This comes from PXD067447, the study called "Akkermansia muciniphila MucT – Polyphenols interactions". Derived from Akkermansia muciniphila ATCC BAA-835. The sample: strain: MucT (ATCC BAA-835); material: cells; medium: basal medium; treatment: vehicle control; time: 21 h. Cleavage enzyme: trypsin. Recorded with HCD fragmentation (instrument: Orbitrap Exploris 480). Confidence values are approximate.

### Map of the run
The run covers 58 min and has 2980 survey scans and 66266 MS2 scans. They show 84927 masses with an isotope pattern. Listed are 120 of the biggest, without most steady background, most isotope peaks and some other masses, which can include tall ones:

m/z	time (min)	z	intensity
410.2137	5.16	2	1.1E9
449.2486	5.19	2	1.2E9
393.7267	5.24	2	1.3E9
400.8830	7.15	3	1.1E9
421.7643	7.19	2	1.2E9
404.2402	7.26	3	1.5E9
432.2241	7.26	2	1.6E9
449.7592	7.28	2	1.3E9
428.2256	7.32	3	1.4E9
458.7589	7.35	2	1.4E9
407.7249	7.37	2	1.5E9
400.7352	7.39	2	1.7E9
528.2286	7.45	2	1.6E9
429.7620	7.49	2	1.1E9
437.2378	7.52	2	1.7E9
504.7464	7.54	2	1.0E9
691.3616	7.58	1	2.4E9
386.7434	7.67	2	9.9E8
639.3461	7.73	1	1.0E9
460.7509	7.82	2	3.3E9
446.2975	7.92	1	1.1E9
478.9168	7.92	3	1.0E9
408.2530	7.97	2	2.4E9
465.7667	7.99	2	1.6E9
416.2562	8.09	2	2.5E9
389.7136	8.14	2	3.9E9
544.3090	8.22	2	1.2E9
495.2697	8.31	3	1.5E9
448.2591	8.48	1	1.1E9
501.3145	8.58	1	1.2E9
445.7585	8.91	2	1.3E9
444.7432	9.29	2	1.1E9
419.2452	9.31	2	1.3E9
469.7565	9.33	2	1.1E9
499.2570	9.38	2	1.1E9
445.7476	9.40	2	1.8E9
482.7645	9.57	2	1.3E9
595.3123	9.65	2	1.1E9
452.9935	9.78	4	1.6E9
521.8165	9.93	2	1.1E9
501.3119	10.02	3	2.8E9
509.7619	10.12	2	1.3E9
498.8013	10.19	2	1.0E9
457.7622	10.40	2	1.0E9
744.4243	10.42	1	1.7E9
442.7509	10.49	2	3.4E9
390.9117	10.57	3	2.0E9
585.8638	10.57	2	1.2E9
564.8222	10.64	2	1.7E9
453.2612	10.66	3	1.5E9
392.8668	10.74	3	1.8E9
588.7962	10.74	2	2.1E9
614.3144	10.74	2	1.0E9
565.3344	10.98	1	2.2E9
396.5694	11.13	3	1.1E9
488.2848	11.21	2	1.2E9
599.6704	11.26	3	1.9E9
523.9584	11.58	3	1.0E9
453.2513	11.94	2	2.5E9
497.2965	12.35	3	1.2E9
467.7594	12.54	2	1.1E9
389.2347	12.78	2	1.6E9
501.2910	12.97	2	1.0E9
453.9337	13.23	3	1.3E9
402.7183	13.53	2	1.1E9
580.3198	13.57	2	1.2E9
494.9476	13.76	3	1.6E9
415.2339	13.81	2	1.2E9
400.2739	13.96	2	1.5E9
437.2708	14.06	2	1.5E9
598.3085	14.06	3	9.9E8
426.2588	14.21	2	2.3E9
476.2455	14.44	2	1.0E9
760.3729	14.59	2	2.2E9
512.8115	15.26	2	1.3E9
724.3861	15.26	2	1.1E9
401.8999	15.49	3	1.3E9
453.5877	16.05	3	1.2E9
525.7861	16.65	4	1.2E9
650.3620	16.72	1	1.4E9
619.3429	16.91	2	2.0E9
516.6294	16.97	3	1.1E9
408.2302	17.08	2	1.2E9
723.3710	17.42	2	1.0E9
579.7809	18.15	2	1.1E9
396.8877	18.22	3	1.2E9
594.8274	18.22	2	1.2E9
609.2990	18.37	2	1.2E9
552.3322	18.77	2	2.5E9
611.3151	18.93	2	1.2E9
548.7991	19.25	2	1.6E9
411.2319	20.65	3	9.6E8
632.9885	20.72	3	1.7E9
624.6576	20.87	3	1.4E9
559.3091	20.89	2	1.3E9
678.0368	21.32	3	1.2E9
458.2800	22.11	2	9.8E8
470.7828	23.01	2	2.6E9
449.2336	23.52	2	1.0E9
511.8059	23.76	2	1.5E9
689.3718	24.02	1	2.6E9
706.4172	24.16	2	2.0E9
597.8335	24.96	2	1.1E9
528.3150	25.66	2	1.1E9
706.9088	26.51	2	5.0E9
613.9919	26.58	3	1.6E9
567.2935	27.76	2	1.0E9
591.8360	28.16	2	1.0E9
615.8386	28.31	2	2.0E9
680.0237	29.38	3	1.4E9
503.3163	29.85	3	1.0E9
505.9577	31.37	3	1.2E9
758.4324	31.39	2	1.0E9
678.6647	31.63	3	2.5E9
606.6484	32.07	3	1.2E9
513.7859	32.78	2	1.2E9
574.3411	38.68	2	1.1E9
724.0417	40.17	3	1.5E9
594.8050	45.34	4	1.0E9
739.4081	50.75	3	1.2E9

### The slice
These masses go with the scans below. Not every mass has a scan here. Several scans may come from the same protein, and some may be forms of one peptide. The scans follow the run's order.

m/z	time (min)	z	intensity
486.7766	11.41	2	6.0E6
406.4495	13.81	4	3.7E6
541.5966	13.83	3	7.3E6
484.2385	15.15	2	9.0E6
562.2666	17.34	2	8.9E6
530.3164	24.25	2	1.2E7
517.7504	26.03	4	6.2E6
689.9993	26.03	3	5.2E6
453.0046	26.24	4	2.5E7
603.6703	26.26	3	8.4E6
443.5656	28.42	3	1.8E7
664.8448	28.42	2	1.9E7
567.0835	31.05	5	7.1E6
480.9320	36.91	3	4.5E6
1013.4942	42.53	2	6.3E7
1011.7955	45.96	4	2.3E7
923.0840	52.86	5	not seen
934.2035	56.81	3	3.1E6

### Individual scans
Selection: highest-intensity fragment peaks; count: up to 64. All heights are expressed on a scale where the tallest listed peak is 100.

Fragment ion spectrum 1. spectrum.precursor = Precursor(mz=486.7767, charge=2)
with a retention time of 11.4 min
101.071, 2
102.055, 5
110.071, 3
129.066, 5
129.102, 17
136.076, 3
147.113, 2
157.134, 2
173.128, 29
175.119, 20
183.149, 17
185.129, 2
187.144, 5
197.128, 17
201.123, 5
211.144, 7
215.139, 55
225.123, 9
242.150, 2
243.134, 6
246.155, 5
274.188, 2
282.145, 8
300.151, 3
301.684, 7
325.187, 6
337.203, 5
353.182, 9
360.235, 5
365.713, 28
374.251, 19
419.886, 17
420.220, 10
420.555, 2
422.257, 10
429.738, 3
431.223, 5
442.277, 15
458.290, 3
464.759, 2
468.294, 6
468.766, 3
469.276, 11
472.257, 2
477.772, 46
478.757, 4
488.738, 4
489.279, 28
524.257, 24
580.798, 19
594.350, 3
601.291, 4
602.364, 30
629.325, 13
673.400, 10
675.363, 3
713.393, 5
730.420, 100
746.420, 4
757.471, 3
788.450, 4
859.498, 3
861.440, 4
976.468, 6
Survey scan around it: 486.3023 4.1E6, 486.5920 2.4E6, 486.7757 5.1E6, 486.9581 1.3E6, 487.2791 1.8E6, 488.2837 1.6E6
Best hit: EIGALDKAR, probability 99%
From: RNA helicase (Amuc_0808, B2UQA6)
Peak annotations: y7 at 730.420, a2 at 215.139, precursor-H2O++ at 477.772, y5 at 602.364, y4 at 489.279, y7++ at 365.713, y1 at 175.119, y3 at 374.251, y6 at 673.400, y8++ at 422.257, b2-H2O at 225.123, b4-H2O at 353.182, b3-H2O at 282.145, y5++ at 301.684, b2 at 243.134, y6++ at 337.203, int GA at 129.066, a1 at 102.055, y2 at 246.155, y7-NH3 at 713.393, int AL-CO at 157.134, int AL at 185.129, int GA-CO at 101.071, int IGA at 242.150
Likely interfering peptide: SLPLADDEEKGKR, 3+, precursor 486.59. Ions: b2 at 201.123, y3 at 360.235, y6 at 746.420, y7 at 861.440, y8 at 976.468

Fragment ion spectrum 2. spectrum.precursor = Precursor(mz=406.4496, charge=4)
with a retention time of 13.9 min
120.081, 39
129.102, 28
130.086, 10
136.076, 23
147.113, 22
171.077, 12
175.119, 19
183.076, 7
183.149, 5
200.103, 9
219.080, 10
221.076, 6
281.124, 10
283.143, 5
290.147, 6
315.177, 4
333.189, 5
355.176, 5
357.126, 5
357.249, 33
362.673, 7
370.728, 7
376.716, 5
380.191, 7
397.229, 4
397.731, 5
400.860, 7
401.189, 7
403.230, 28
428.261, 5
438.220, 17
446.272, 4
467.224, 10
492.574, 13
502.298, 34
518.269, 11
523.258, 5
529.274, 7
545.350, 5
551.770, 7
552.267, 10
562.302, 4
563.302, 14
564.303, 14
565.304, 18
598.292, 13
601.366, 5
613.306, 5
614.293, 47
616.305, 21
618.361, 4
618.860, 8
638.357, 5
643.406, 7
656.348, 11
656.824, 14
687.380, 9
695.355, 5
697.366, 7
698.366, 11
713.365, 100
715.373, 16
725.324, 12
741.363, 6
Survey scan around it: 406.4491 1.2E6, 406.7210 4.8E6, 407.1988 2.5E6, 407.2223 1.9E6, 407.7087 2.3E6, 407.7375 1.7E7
Best hit: FYSYRMEKGQTGR, probability 99%
From: Laccase domain-containing protein (Amuc_1498, B2UL47)
Peak annotations: Imm-F at 120.081, Imm-Y at 136.076, y1 at 175.119, y11+++ at 438.220, y11++ at 656.824, y12+++ at 492.574, y5 at 518.269, a2 at 283.143, y10++ at 613.306, y3 at 333.189, y3-H2O at 315.177

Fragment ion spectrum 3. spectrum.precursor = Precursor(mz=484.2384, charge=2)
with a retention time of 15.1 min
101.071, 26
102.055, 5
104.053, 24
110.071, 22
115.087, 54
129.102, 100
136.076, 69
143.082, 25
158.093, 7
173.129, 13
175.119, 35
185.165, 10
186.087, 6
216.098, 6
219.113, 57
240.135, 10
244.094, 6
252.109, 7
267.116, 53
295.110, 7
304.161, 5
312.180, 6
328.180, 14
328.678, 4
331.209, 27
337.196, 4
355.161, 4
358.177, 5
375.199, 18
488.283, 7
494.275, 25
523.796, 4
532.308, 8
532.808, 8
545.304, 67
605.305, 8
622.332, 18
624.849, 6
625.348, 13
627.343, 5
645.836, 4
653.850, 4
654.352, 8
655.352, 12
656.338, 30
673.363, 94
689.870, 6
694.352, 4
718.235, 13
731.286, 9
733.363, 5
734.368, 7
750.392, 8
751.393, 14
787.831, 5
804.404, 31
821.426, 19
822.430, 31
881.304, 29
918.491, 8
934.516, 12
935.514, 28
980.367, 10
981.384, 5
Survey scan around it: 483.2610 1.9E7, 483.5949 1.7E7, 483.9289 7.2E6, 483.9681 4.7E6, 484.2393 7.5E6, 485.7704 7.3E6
Best hit: YMQGIAER, probability 99%
From: RNA helicase (Amuc_0808, B2UQA6)
Peak annotations: y6 at 673.363, Imm-Y at 136.076, y5 at 545.304, a2 at 267.116, y1 at 175.119, y7 at 804.404, y6-NH3 at 656.338, Imm-Q at 101.071, Imm-M at 104.053, y3 at 375.199, y6-H2O++ at 328.180, y6-H2O at 655.352, y4 at 488.283, b2 at 295.110, y1-NH3 at 158.093, int QG at 186.087, y2 at 304.161, Imm-E at 102.055
Likely interfering peptide: AANEKLAQQYGVR, 3+, precursor 483.26. Ions: b2 at 143.082, y3 at 331.209, y4 at 494.275, y5 at 622.332, b6 at 627.343, y6 at 750.392, y7 at 821.426, y8 at 934.516

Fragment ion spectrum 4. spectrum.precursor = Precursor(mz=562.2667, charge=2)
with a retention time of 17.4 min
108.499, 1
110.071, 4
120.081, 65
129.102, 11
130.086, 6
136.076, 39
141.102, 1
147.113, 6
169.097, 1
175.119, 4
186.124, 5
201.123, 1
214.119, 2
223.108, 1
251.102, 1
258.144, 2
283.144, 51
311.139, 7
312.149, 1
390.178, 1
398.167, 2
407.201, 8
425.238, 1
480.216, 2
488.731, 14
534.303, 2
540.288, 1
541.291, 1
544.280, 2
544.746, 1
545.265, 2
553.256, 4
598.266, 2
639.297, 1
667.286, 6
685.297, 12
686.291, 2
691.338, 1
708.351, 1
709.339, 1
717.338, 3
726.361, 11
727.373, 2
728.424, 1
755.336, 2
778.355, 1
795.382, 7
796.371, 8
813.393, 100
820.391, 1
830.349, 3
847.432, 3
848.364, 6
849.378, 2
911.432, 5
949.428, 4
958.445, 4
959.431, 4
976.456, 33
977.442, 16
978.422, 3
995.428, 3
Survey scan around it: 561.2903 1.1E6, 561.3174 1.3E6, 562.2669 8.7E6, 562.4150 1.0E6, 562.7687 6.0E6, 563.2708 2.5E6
Best hit: FYSYRMEK, probability 99%
From: Laccase domain-containing protein (Amuc_1498, B2UL47)
Peak annotations: y6 at 813.393, Imm-F at 120.081, a2 at 283.144, Imm-Y at 136.076, y7 at 976.456, y7++ at 488.731, y1-H2O at 129.102, y5 at 726.361, y6-NH3 at 796.371, y3 at 407.201, b2 at 311.139, y6-H2O at 795.382, y1 at 147.113, y1-NH3 at 130.086, y7-H2O at 958.445, precursor-H2O++ at 553.256, y7-NH3 at 959.431, b5 at 717.338, y2-H2O at 258.144, b3 at 398.167, y5-NH3 at 709.339, int YS-CO at 223.108, int YS at 251.102, y5-H2O at 708.351

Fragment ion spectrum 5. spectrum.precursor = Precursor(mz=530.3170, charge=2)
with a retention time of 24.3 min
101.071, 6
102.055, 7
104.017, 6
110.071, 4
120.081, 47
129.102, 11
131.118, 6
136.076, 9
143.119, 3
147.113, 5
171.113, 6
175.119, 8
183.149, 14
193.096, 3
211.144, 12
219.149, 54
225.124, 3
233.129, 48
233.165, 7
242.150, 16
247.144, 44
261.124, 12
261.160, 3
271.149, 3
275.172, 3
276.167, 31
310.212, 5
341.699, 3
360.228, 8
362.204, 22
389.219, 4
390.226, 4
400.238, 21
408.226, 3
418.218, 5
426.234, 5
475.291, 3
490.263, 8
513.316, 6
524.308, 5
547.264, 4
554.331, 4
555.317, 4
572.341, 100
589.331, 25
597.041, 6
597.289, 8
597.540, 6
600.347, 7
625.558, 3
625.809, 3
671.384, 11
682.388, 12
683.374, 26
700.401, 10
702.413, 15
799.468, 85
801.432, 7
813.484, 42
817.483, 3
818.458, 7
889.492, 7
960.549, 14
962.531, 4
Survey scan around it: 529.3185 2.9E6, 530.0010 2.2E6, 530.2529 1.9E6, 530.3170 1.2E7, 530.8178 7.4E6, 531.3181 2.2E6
Best hit: VFLQPISQK, probability 99%
From: RNA helicase (Amuc_0808, B2UQA6)
Peak annotations: y5 at 572.341, a2 at 219.149, Imm-F at 120.081, b2 at 247.144, y7 at 813.484, y6-NH3 at 683.374, y3 at 362.204, int LQ at 242.150, y8 at 960.549, int PI-CO at 183.149, int PI at 211.144, y6-H2O at 682.388, y1-H2O at 129.102, y6 at 700.401, b3 at 360.228, int FL-CO at 233.165, Imm-Q at 101.071, int QPIS at 426.234, y1 at 147.113, y5-H2O at 554.331, int FLQ at 389.219, y5-NH3 at 555.317, int FL at 261.160, y6-H2O++ at 341.699, y2 at 275.172, y4 at 475.291

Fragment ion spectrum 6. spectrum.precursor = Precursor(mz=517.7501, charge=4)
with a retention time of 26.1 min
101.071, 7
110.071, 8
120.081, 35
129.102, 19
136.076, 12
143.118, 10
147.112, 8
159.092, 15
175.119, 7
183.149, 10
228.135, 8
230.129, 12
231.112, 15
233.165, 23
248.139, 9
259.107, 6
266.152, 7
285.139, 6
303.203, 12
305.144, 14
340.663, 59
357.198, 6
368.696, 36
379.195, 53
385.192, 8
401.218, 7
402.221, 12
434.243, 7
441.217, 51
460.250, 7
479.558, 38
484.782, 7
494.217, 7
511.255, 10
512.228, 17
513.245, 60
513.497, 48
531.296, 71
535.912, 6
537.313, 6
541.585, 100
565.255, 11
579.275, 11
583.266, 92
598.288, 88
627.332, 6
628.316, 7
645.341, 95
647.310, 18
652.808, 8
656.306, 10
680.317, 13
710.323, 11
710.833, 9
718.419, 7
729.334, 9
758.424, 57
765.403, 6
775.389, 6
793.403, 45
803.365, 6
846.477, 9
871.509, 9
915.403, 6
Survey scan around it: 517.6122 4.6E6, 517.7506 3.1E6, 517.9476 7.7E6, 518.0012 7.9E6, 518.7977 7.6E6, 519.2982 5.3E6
Best hit: QFGLWDADNREYRGAGGR, probability 95%
From: RNA helicase (Amuc_0808, B2UQA6)
Peak annotations: y14+++ at 541.585, y16+++ at 598.288, precursor-H2O++++ at 513.245, y10+++ at 379.195, y12+++ at 441.217, precursor-NH3++++ at 513.497, y13+++ at 479.558, y7++ at 368.696, Imm-F at 120.081, y17+++ at 647.310, Imm-W at 159.092, Imm-Y at 136.076, y13-NH3++ at 710.323, y15+++ at 579.275, a2 at 248.139, b6-H2O at 729.334, y12-NH3++ at 652.808, a1 at 101.071, y1 at 175.119, b2-NH3 at 259.107, y14-NH3++ at 803.365, b8-H2O at 915.403
Likely interfering peptide: AMHTAAPILNPMGVK, 3+, precursor 517.61. Ions: y1 at 147.112, y3 at 303.203, y4 at 434.243, b5 at 512.228, y5 at 531.296, b6 at 583.266, y6 at 645.341, b7 at 680.317, y7 at 758.424, b8 at 793.403, y8 at 871.509

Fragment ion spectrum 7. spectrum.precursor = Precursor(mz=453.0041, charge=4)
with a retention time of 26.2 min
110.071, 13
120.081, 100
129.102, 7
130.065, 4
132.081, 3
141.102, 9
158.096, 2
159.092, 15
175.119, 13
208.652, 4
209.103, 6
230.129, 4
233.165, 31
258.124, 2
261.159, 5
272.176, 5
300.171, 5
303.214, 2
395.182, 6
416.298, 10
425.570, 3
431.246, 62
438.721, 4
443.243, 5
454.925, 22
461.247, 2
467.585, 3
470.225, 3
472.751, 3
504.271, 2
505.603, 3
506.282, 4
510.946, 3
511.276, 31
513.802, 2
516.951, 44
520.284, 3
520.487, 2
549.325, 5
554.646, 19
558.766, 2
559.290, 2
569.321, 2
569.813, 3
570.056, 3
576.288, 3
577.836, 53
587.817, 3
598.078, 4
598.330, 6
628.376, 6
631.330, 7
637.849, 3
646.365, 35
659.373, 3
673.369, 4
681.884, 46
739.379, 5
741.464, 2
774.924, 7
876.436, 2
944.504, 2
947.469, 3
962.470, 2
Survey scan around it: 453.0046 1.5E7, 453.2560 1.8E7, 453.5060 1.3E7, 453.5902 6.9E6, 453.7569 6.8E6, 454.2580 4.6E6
Best hit: FLWAHGAERLPDLKR, probability 99%
From: RNA helicase (Amuc_0808, B2UQA6)
Peak annotations: Imm-F at 120.081, y11+++ at 431.246, y10++ at 577.836, y12++ at 681.884, y13+++ at 516.951, y11++ at 646.365, a2 at 233.165, y12+++ at 454.925, y14+++ at 554.646, Imm-W at 159.092, Imm-H at 110.071, y1 at 175.119, y3 at 416.298, y13++ at 774.924, b11-NH3++ at 631.330, int WAH at 395.182, int AH at 209.103, y5 at 628.376, int LW-CO at 272.176, b2 at 261.159, y9++ at 549.325, int LW at 300.171, y12-NH3++ at 673.369, y3++ at 208.652, int WA-CO at 230.129, y11-NH3++ at 637.849, y8++ at 513.802, y10-NH3++ at 569.321, y6 at 741.464, int WA at 258.124, y2 at 303.214

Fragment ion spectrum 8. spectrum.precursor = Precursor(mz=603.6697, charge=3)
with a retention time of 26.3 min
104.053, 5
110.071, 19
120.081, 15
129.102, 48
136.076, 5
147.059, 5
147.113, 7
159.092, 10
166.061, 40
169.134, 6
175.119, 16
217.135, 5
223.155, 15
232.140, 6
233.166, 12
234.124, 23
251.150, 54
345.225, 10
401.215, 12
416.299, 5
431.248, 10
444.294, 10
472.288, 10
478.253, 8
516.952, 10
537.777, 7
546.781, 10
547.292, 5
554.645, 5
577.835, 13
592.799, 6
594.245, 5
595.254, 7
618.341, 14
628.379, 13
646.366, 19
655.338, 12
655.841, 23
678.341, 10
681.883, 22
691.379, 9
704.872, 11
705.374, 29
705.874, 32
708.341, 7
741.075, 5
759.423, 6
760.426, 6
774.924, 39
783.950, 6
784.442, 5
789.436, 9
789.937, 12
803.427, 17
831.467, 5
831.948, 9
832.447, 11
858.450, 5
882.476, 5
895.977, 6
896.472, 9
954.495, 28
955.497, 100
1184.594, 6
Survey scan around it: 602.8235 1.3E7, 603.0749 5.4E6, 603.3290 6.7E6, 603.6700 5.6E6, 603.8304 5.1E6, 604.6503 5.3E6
The same neutral mass as scan 7, in a different charge state and at about the same time. Recurring here: scan 7's y3, y5, y10++, y11++, y12++, y13++, y13+++ and y14+++.
Best hit: FLWAHGAERLPDLKR, probability 99%
From: RNA helicase (Amuc_0808, B2UQA6)
Peak annotations: y13++ at 774.924, y12++ at 681.883, Imm-H at 110.071, y11++ at 646.366, y1 at 175.119, Imm-F at 120.081, y5 at 628.379, y10++ at 577.835, b5 at 655.338, a2 at 233.166, Imm-W at 159.092, y13+++ at 516.952, y14++ at 831.467, y3 at 416.299, y14+++ at 554.645

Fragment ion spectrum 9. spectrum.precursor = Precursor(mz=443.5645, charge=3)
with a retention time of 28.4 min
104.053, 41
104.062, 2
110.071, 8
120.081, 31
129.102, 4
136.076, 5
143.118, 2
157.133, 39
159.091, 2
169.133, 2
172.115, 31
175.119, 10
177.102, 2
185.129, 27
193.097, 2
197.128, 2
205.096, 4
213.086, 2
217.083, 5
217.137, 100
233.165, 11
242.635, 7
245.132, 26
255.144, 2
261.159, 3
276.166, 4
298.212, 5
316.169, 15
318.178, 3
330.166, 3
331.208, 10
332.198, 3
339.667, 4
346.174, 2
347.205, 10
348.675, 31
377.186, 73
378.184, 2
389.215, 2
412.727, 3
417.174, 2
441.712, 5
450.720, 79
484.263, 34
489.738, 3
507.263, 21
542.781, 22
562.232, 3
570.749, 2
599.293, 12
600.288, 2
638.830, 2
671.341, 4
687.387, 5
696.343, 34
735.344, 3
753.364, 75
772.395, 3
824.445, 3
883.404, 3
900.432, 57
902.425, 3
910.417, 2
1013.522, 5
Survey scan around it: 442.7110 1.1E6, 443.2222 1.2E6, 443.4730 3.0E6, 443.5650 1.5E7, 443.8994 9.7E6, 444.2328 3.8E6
Best hit: MLALFGPDHATR, probability 99%
From: Laccase domain-containing protein (Amuc_1498, B2UL47)
Peak annotations: a2 at 217.137, y8++ at 450.720, y7 at 753.364, y7++ at 377.186, y8 at 900.432, Imm-M at 104.053, int LA-CO at 157.133, y6 at 696.343, y4 at 484.263, Imm-F at 120.081, y6++ at 348.675, int LA at 185.129, b2 at 245.132, y10++ at 542.781, y9++ at 507.263, b3 at 316.169, y5 at 599.293, int LF-CO at 233.165, y1 at 175.119, y3 at 347.205, Imm-H at 110.071, y4++ at 242.635, int LAL at 298.212, y9 at 1013.522, y8-H2O++ at 441.712, int FG at 205.096, y2 at 276.166, y6-H2O++ at 339.667, int ALF at 332.198, int LF at 261.159, int LFG at 318.178, y8-NH3 at 883.404, int ALFG at 389.215, int FG-CO at 177.102, int PD at 213.086, int FGPD at 417.174

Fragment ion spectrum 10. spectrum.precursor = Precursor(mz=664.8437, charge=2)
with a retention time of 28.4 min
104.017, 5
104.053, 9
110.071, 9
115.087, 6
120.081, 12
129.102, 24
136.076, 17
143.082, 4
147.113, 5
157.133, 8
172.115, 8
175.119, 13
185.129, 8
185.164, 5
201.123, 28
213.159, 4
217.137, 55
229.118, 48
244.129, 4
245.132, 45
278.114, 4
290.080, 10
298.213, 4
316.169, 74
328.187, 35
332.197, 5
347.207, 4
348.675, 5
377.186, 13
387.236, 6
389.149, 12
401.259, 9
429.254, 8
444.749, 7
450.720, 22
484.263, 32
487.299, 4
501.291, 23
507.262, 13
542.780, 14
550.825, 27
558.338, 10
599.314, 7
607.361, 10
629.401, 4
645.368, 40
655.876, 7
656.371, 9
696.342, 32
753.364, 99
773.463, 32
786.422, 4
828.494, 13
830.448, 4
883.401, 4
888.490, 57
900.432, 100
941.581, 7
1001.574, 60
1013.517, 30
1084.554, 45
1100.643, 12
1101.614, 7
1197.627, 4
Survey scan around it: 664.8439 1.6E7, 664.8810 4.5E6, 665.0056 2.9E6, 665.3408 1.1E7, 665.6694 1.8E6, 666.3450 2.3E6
Same neutral mass as scan 9, in a different charge state and at about the same time. Recurring here: that scan's y6++, y7, y7++, y8, y8++, y9, y9++ and y10++.
Best hit: MLALFGPDHATR, probability 99%
From: Laccase domain-containing protein (Amuc_1498, B2UL47)
Peak annotations: y8 at 900.432, y7 at 753.364, b3 at 316.169, a2 at 217.137, y10 at 1084.554, b2 at 245.132, y4 at 484.263, y6 at 696.342, y9 at 1013.517, y8++ at 450.720, y10++ at 542.780, y9++ at 507.262, y1 at 175.119, y7++ at 377.186, Imm-F at 120.081, Imm-M at 104.053, Imm-H at 110.071, a4 at 401.259, b4 at 429.254, int LA-CO at 157.133, int LA at 185.129, y6++ at 348.675, int ALF at 332.197, int LAL at 298.213, y11 at 1197.627, y3 at 347.207, y8-NH3 at 883.401

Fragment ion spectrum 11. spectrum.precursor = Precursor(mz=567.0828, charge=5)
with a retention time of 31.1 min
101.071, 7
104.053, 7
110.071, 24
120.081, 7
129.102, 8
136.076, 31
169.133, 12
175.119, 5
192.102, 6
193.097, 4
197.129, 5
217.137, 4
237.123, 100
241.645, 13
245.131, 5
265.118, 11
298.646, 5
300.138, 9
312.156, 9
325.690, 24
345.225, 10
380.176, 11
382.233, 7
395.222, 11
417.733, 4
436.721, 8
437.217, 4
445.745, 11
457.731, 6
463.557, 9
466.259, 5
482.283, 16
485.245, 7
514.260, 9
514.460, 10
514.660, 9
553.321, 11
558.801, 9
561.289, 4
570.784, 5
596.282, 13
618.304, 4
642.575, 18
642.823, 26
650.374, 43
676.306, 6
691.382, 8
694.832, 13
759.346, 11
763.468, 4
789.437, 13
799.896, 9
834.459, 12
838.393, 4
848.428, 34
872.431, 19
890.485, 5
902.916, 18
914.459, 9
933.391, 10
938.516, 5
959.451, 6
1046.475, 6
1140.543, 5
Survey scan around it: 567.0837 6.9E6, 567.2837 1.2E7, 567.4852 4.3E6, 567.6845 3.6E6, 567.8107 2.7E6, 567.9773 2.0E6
Best hit: TYPVDFHYLPPLHDDEELPAHVAR, probability 90%
From: RNA helicase (Amuc_0808, B2UQA6)
Peak annotations: a2 at 237.123, y6 at 650.374, Imm-Y at 136.076, y6++ at 325.690, Imm-H at 110.071, y4 at 482.283, int PVDFH at 596.282, y12++ at 694.832, y4++ at 241.645, int PV-CO at 169.133, b2 at 265.118, y5 at 553.321, int PVDFHY at 759.346, y3 at 345.225, y22^5 iso1 at 514.460, y14++ at 799.896, y12+++ at 463.557, y22^5 at 514.260, int PVD at 312.156, y22^5 iso2 at 514.660, Imm-F at 120.081, y7++ at 382.233, y1 at 175.119, int PV at 197.129

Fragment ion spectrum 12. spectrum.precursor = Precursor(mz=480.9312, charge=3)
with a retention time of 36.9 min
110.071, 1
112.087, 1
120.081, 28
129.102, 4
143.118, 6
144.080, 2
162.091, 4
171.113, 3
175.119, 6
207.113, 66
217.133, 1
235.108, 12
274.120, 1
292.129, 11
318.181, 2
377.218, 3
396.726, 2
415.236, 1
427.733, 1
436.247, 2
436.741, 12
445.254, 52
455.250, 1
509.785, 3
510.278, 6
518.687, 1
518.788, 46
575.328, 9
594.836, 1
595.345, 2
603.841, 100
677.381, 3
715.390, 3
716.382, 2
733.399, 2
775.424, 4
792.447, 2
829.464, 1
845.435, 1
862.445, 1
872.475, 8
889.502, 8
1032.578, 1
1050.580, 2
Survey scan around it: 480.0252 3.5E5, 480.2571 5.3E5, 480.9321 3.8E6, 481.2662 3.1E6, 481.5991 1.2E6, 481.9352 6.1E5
Best hit: SFGIFPGSGLFRR, probability 99%
From: RNA helicase (Amuc_0808, B2UQA6)
Peak annotations: y11++ at 603.841, a2 at 207.113, y8++ at 445.254, y9++ at 518.788, Imm-F at 120.081, b2 at 235.108, y8-NH3++ at 436.741, b3 at 292.129, y10++ at 575.328, y8-NH3 at 872.475, y8 at 889.502, y1 at 175.119, int GI-CO at 143.118, y9-NH3++ at 510.278, y7-NH3 at 775.424, int GI at 171.113, y9-H2O++ at 509.785, y12++ at 677.381, y7++ at 396.726, y7 at 792.447, y8-H2O++ at 436.247, int FGI at 318.181, y11-H2O++ at 594.836, Imm-R-NH3 at 112.087, int GIFP at 415.236, b3-H2O at 274.120

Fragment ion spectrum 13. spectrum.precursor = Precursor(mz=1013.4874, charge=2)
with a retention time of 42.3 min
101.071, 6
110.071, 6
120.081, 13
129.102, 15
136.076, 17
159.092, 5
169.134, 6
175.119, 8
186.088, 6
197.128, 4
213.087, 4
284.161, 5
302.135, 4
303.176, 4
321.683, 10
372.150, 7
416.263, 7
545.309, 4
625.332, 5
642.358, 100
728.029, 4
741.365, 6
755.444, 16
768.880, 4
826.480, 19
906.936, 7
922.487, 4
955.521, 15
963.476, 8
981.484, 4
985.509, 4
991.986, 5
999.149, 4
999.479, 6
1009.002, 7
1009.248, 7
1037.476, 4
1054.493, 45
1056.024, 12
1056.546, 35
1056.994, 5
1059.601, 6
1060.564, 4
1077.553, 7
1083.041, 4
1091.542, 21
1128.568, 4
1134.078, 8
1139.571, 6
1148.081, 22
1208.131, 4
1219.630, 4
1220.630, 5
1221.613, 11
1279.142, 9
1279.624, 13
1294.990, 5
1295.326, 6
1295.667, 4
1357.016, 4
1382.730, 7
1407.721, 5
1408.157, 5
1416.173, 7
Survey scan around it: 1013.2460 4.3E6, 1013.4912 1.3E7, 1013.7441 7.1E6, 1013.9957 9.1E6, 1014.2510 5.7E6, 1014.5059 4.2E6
Best hit: none found
Several fragments fit a peptide of similar m/z: QRVENNPTDPQTRFELGQALFDCGNYTEAIPELQR, 4+, precursor 1013.24. Ions: y1 at 175.119, y2 at 303.176, y3 at 416.263, y5 at 642.358, b6 at 741.365, y6 at 755.444, y7 at 826.480, y8 at 955.521, b9 at 1054.493, y10 at 1219.630

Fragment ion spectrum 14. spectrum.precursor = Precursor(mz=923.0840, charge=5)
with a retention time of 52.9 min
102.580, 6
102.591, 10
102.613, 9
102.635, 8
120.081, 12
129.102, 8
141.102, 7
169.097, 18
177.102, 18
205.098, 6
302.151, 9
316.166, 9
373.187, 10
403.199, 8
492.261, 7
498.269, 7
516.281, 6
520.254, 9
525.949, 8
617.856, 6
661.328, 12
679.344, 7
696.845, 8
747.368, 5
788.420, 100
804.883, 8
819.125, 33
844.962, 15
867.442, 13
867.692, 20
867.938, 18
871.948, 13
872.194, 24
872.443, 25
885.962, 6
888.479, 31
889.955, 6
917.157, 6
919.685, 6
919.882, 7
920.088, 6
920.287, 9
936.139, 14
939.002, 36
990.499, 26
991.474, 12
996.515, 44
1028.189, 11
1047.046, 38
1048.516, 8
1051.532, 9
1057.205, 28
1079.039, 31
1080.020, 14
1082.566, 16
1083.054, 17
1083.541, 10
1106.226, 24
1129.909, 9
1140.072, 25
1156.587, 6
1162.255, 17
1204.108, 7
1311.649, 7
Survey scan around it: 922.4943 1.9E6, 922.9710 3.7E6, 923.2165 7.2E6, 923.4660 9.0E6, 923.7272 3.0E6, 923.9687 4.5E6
Best hit: no reliable match

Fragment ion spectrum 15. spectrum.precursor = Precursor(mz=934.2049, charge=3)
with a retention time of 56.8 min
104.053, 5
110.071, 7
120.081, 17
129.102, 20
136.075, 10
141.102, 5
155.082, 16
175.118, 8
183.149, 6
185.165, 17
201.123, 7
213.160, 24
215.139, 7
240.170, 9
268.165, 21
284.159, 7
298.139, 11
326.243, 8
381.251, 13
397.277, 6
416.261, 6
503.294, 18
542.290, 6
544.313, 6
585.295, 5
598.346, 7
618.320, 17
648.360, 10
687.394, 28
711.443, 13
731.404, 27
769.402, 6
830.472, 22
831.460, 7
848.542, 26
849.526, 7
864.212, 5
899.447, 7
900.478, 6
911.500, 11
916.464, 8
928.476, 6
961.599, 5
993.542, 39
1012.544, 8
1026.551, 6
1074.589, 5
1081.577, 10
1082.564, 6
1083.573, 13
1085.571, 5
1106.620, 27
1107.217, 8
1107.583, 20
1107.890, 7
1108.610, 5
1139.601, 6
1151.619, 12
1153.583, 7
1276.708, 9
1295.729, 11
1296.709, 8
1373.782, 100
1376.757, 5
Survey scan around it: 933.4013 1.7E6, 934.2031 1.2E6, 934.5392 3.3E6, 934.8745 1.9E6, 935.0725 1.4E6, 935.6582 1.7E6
Best hit: IVLATNVAETSLTIPGIIYVIDSGLAR at M+1, probability 99%
From: RNA helicase (Amuc_0808, B2UQA6)
Peak annotations: y13 at 1373.782, y9 at 993.542, y13++ at 687.394, y7 at 731.404, y10 at 1106.620, b2 at 213.160, y8 at 830.472, int IPG at 268.165, y5 at 503.294, a2 at 185.165, y6 at 618.320, int PG at 155.082, b11-NH3 iso1 at 1083.573, b7 at 711.443, int IPGI at 381.251, y22++ at 1151.619, b13-H2O at 1295.729, b11-H2O at 1081.577, Imm-Y at 136.075, y12 at 1276.708, y1 at 175.118, b13-NH3 at 1296.709, b3 at 326.243, int SL at 201.123, int LT at 215.139, b4 at 397.277, y4 at 416.261, int PGIIY at 544.313, b11-NH3 at 1082.564

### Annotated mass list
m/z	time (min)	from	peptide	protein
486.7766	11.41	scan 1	EIGALDKAR	RNA helicase (B2UQA6)
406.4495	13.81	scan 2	FYSYRMEKGQTGR	Laccase domain-containing protein (B2UL47)
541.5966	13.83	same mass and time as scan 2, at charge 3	FYSYRMEKGQTGR	Laccase domain-containing protein (B2UL47)
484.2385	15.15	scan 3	YMQGIAER	RNA helicase (B2UQA6)
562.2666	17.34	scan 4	FYSYRMEK	Laccase domain-containing protein (B2UL47)
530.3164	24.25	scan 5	VFLQPISQK	RNA helicase (B2UQA6)
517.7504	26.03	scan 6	QFGLWDADNREYRGAGGR	RNA helicase (B2UQA6)
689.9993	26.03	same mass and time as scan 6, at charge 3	QFGLWDADNREYRGAGGR	RNA helicase (B2UQA6)
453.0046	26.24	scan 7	FLWAHGAERLPDLKR	RNA helicase (B2UQA6)
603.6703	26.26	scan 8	FLWAHGAERLPDLKR	RNA helicase (B2UQA6)
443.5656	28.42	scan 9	MLALFGPDHATR	Laccase domain-containing protein (B2UL47)
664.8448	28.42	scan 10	MLALFGPDHATR	Laccase domain-containing protein (B2UL47)
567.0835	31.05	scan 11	TYPVDFHYLPPLHDDEELPAHVAR	RNA helicase (B2UQA6)
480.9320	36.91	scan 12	SFGIFPGSGLFRR	RNA helicase (B2UQA6)
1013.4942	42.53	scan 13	unassigned	-
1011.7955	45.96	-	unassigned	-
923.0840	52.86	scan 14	unassigned	-
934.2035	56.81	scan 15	IVLATNVAETSLTIPGIIYVIDSGLAR at M+1	RNA helicase (B2UQA6)

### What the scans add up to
- Scans 1, 3, 5, 6, 7, 8, 11, 12 and 15: 8 peptides of RNA helicase (Amuc_0808, B2UQA6). These scans cover residues 184-207, 273-299, 400-408, 566-596, 851-859 and 1130-1152 of its 1231 residues.
- Scans 2, 4, 9 and 10: 3 peptides of Laccase domain-containing protein (Amuc_1498, B2UL47). These scans cover residues 199-223 of its 229 residues.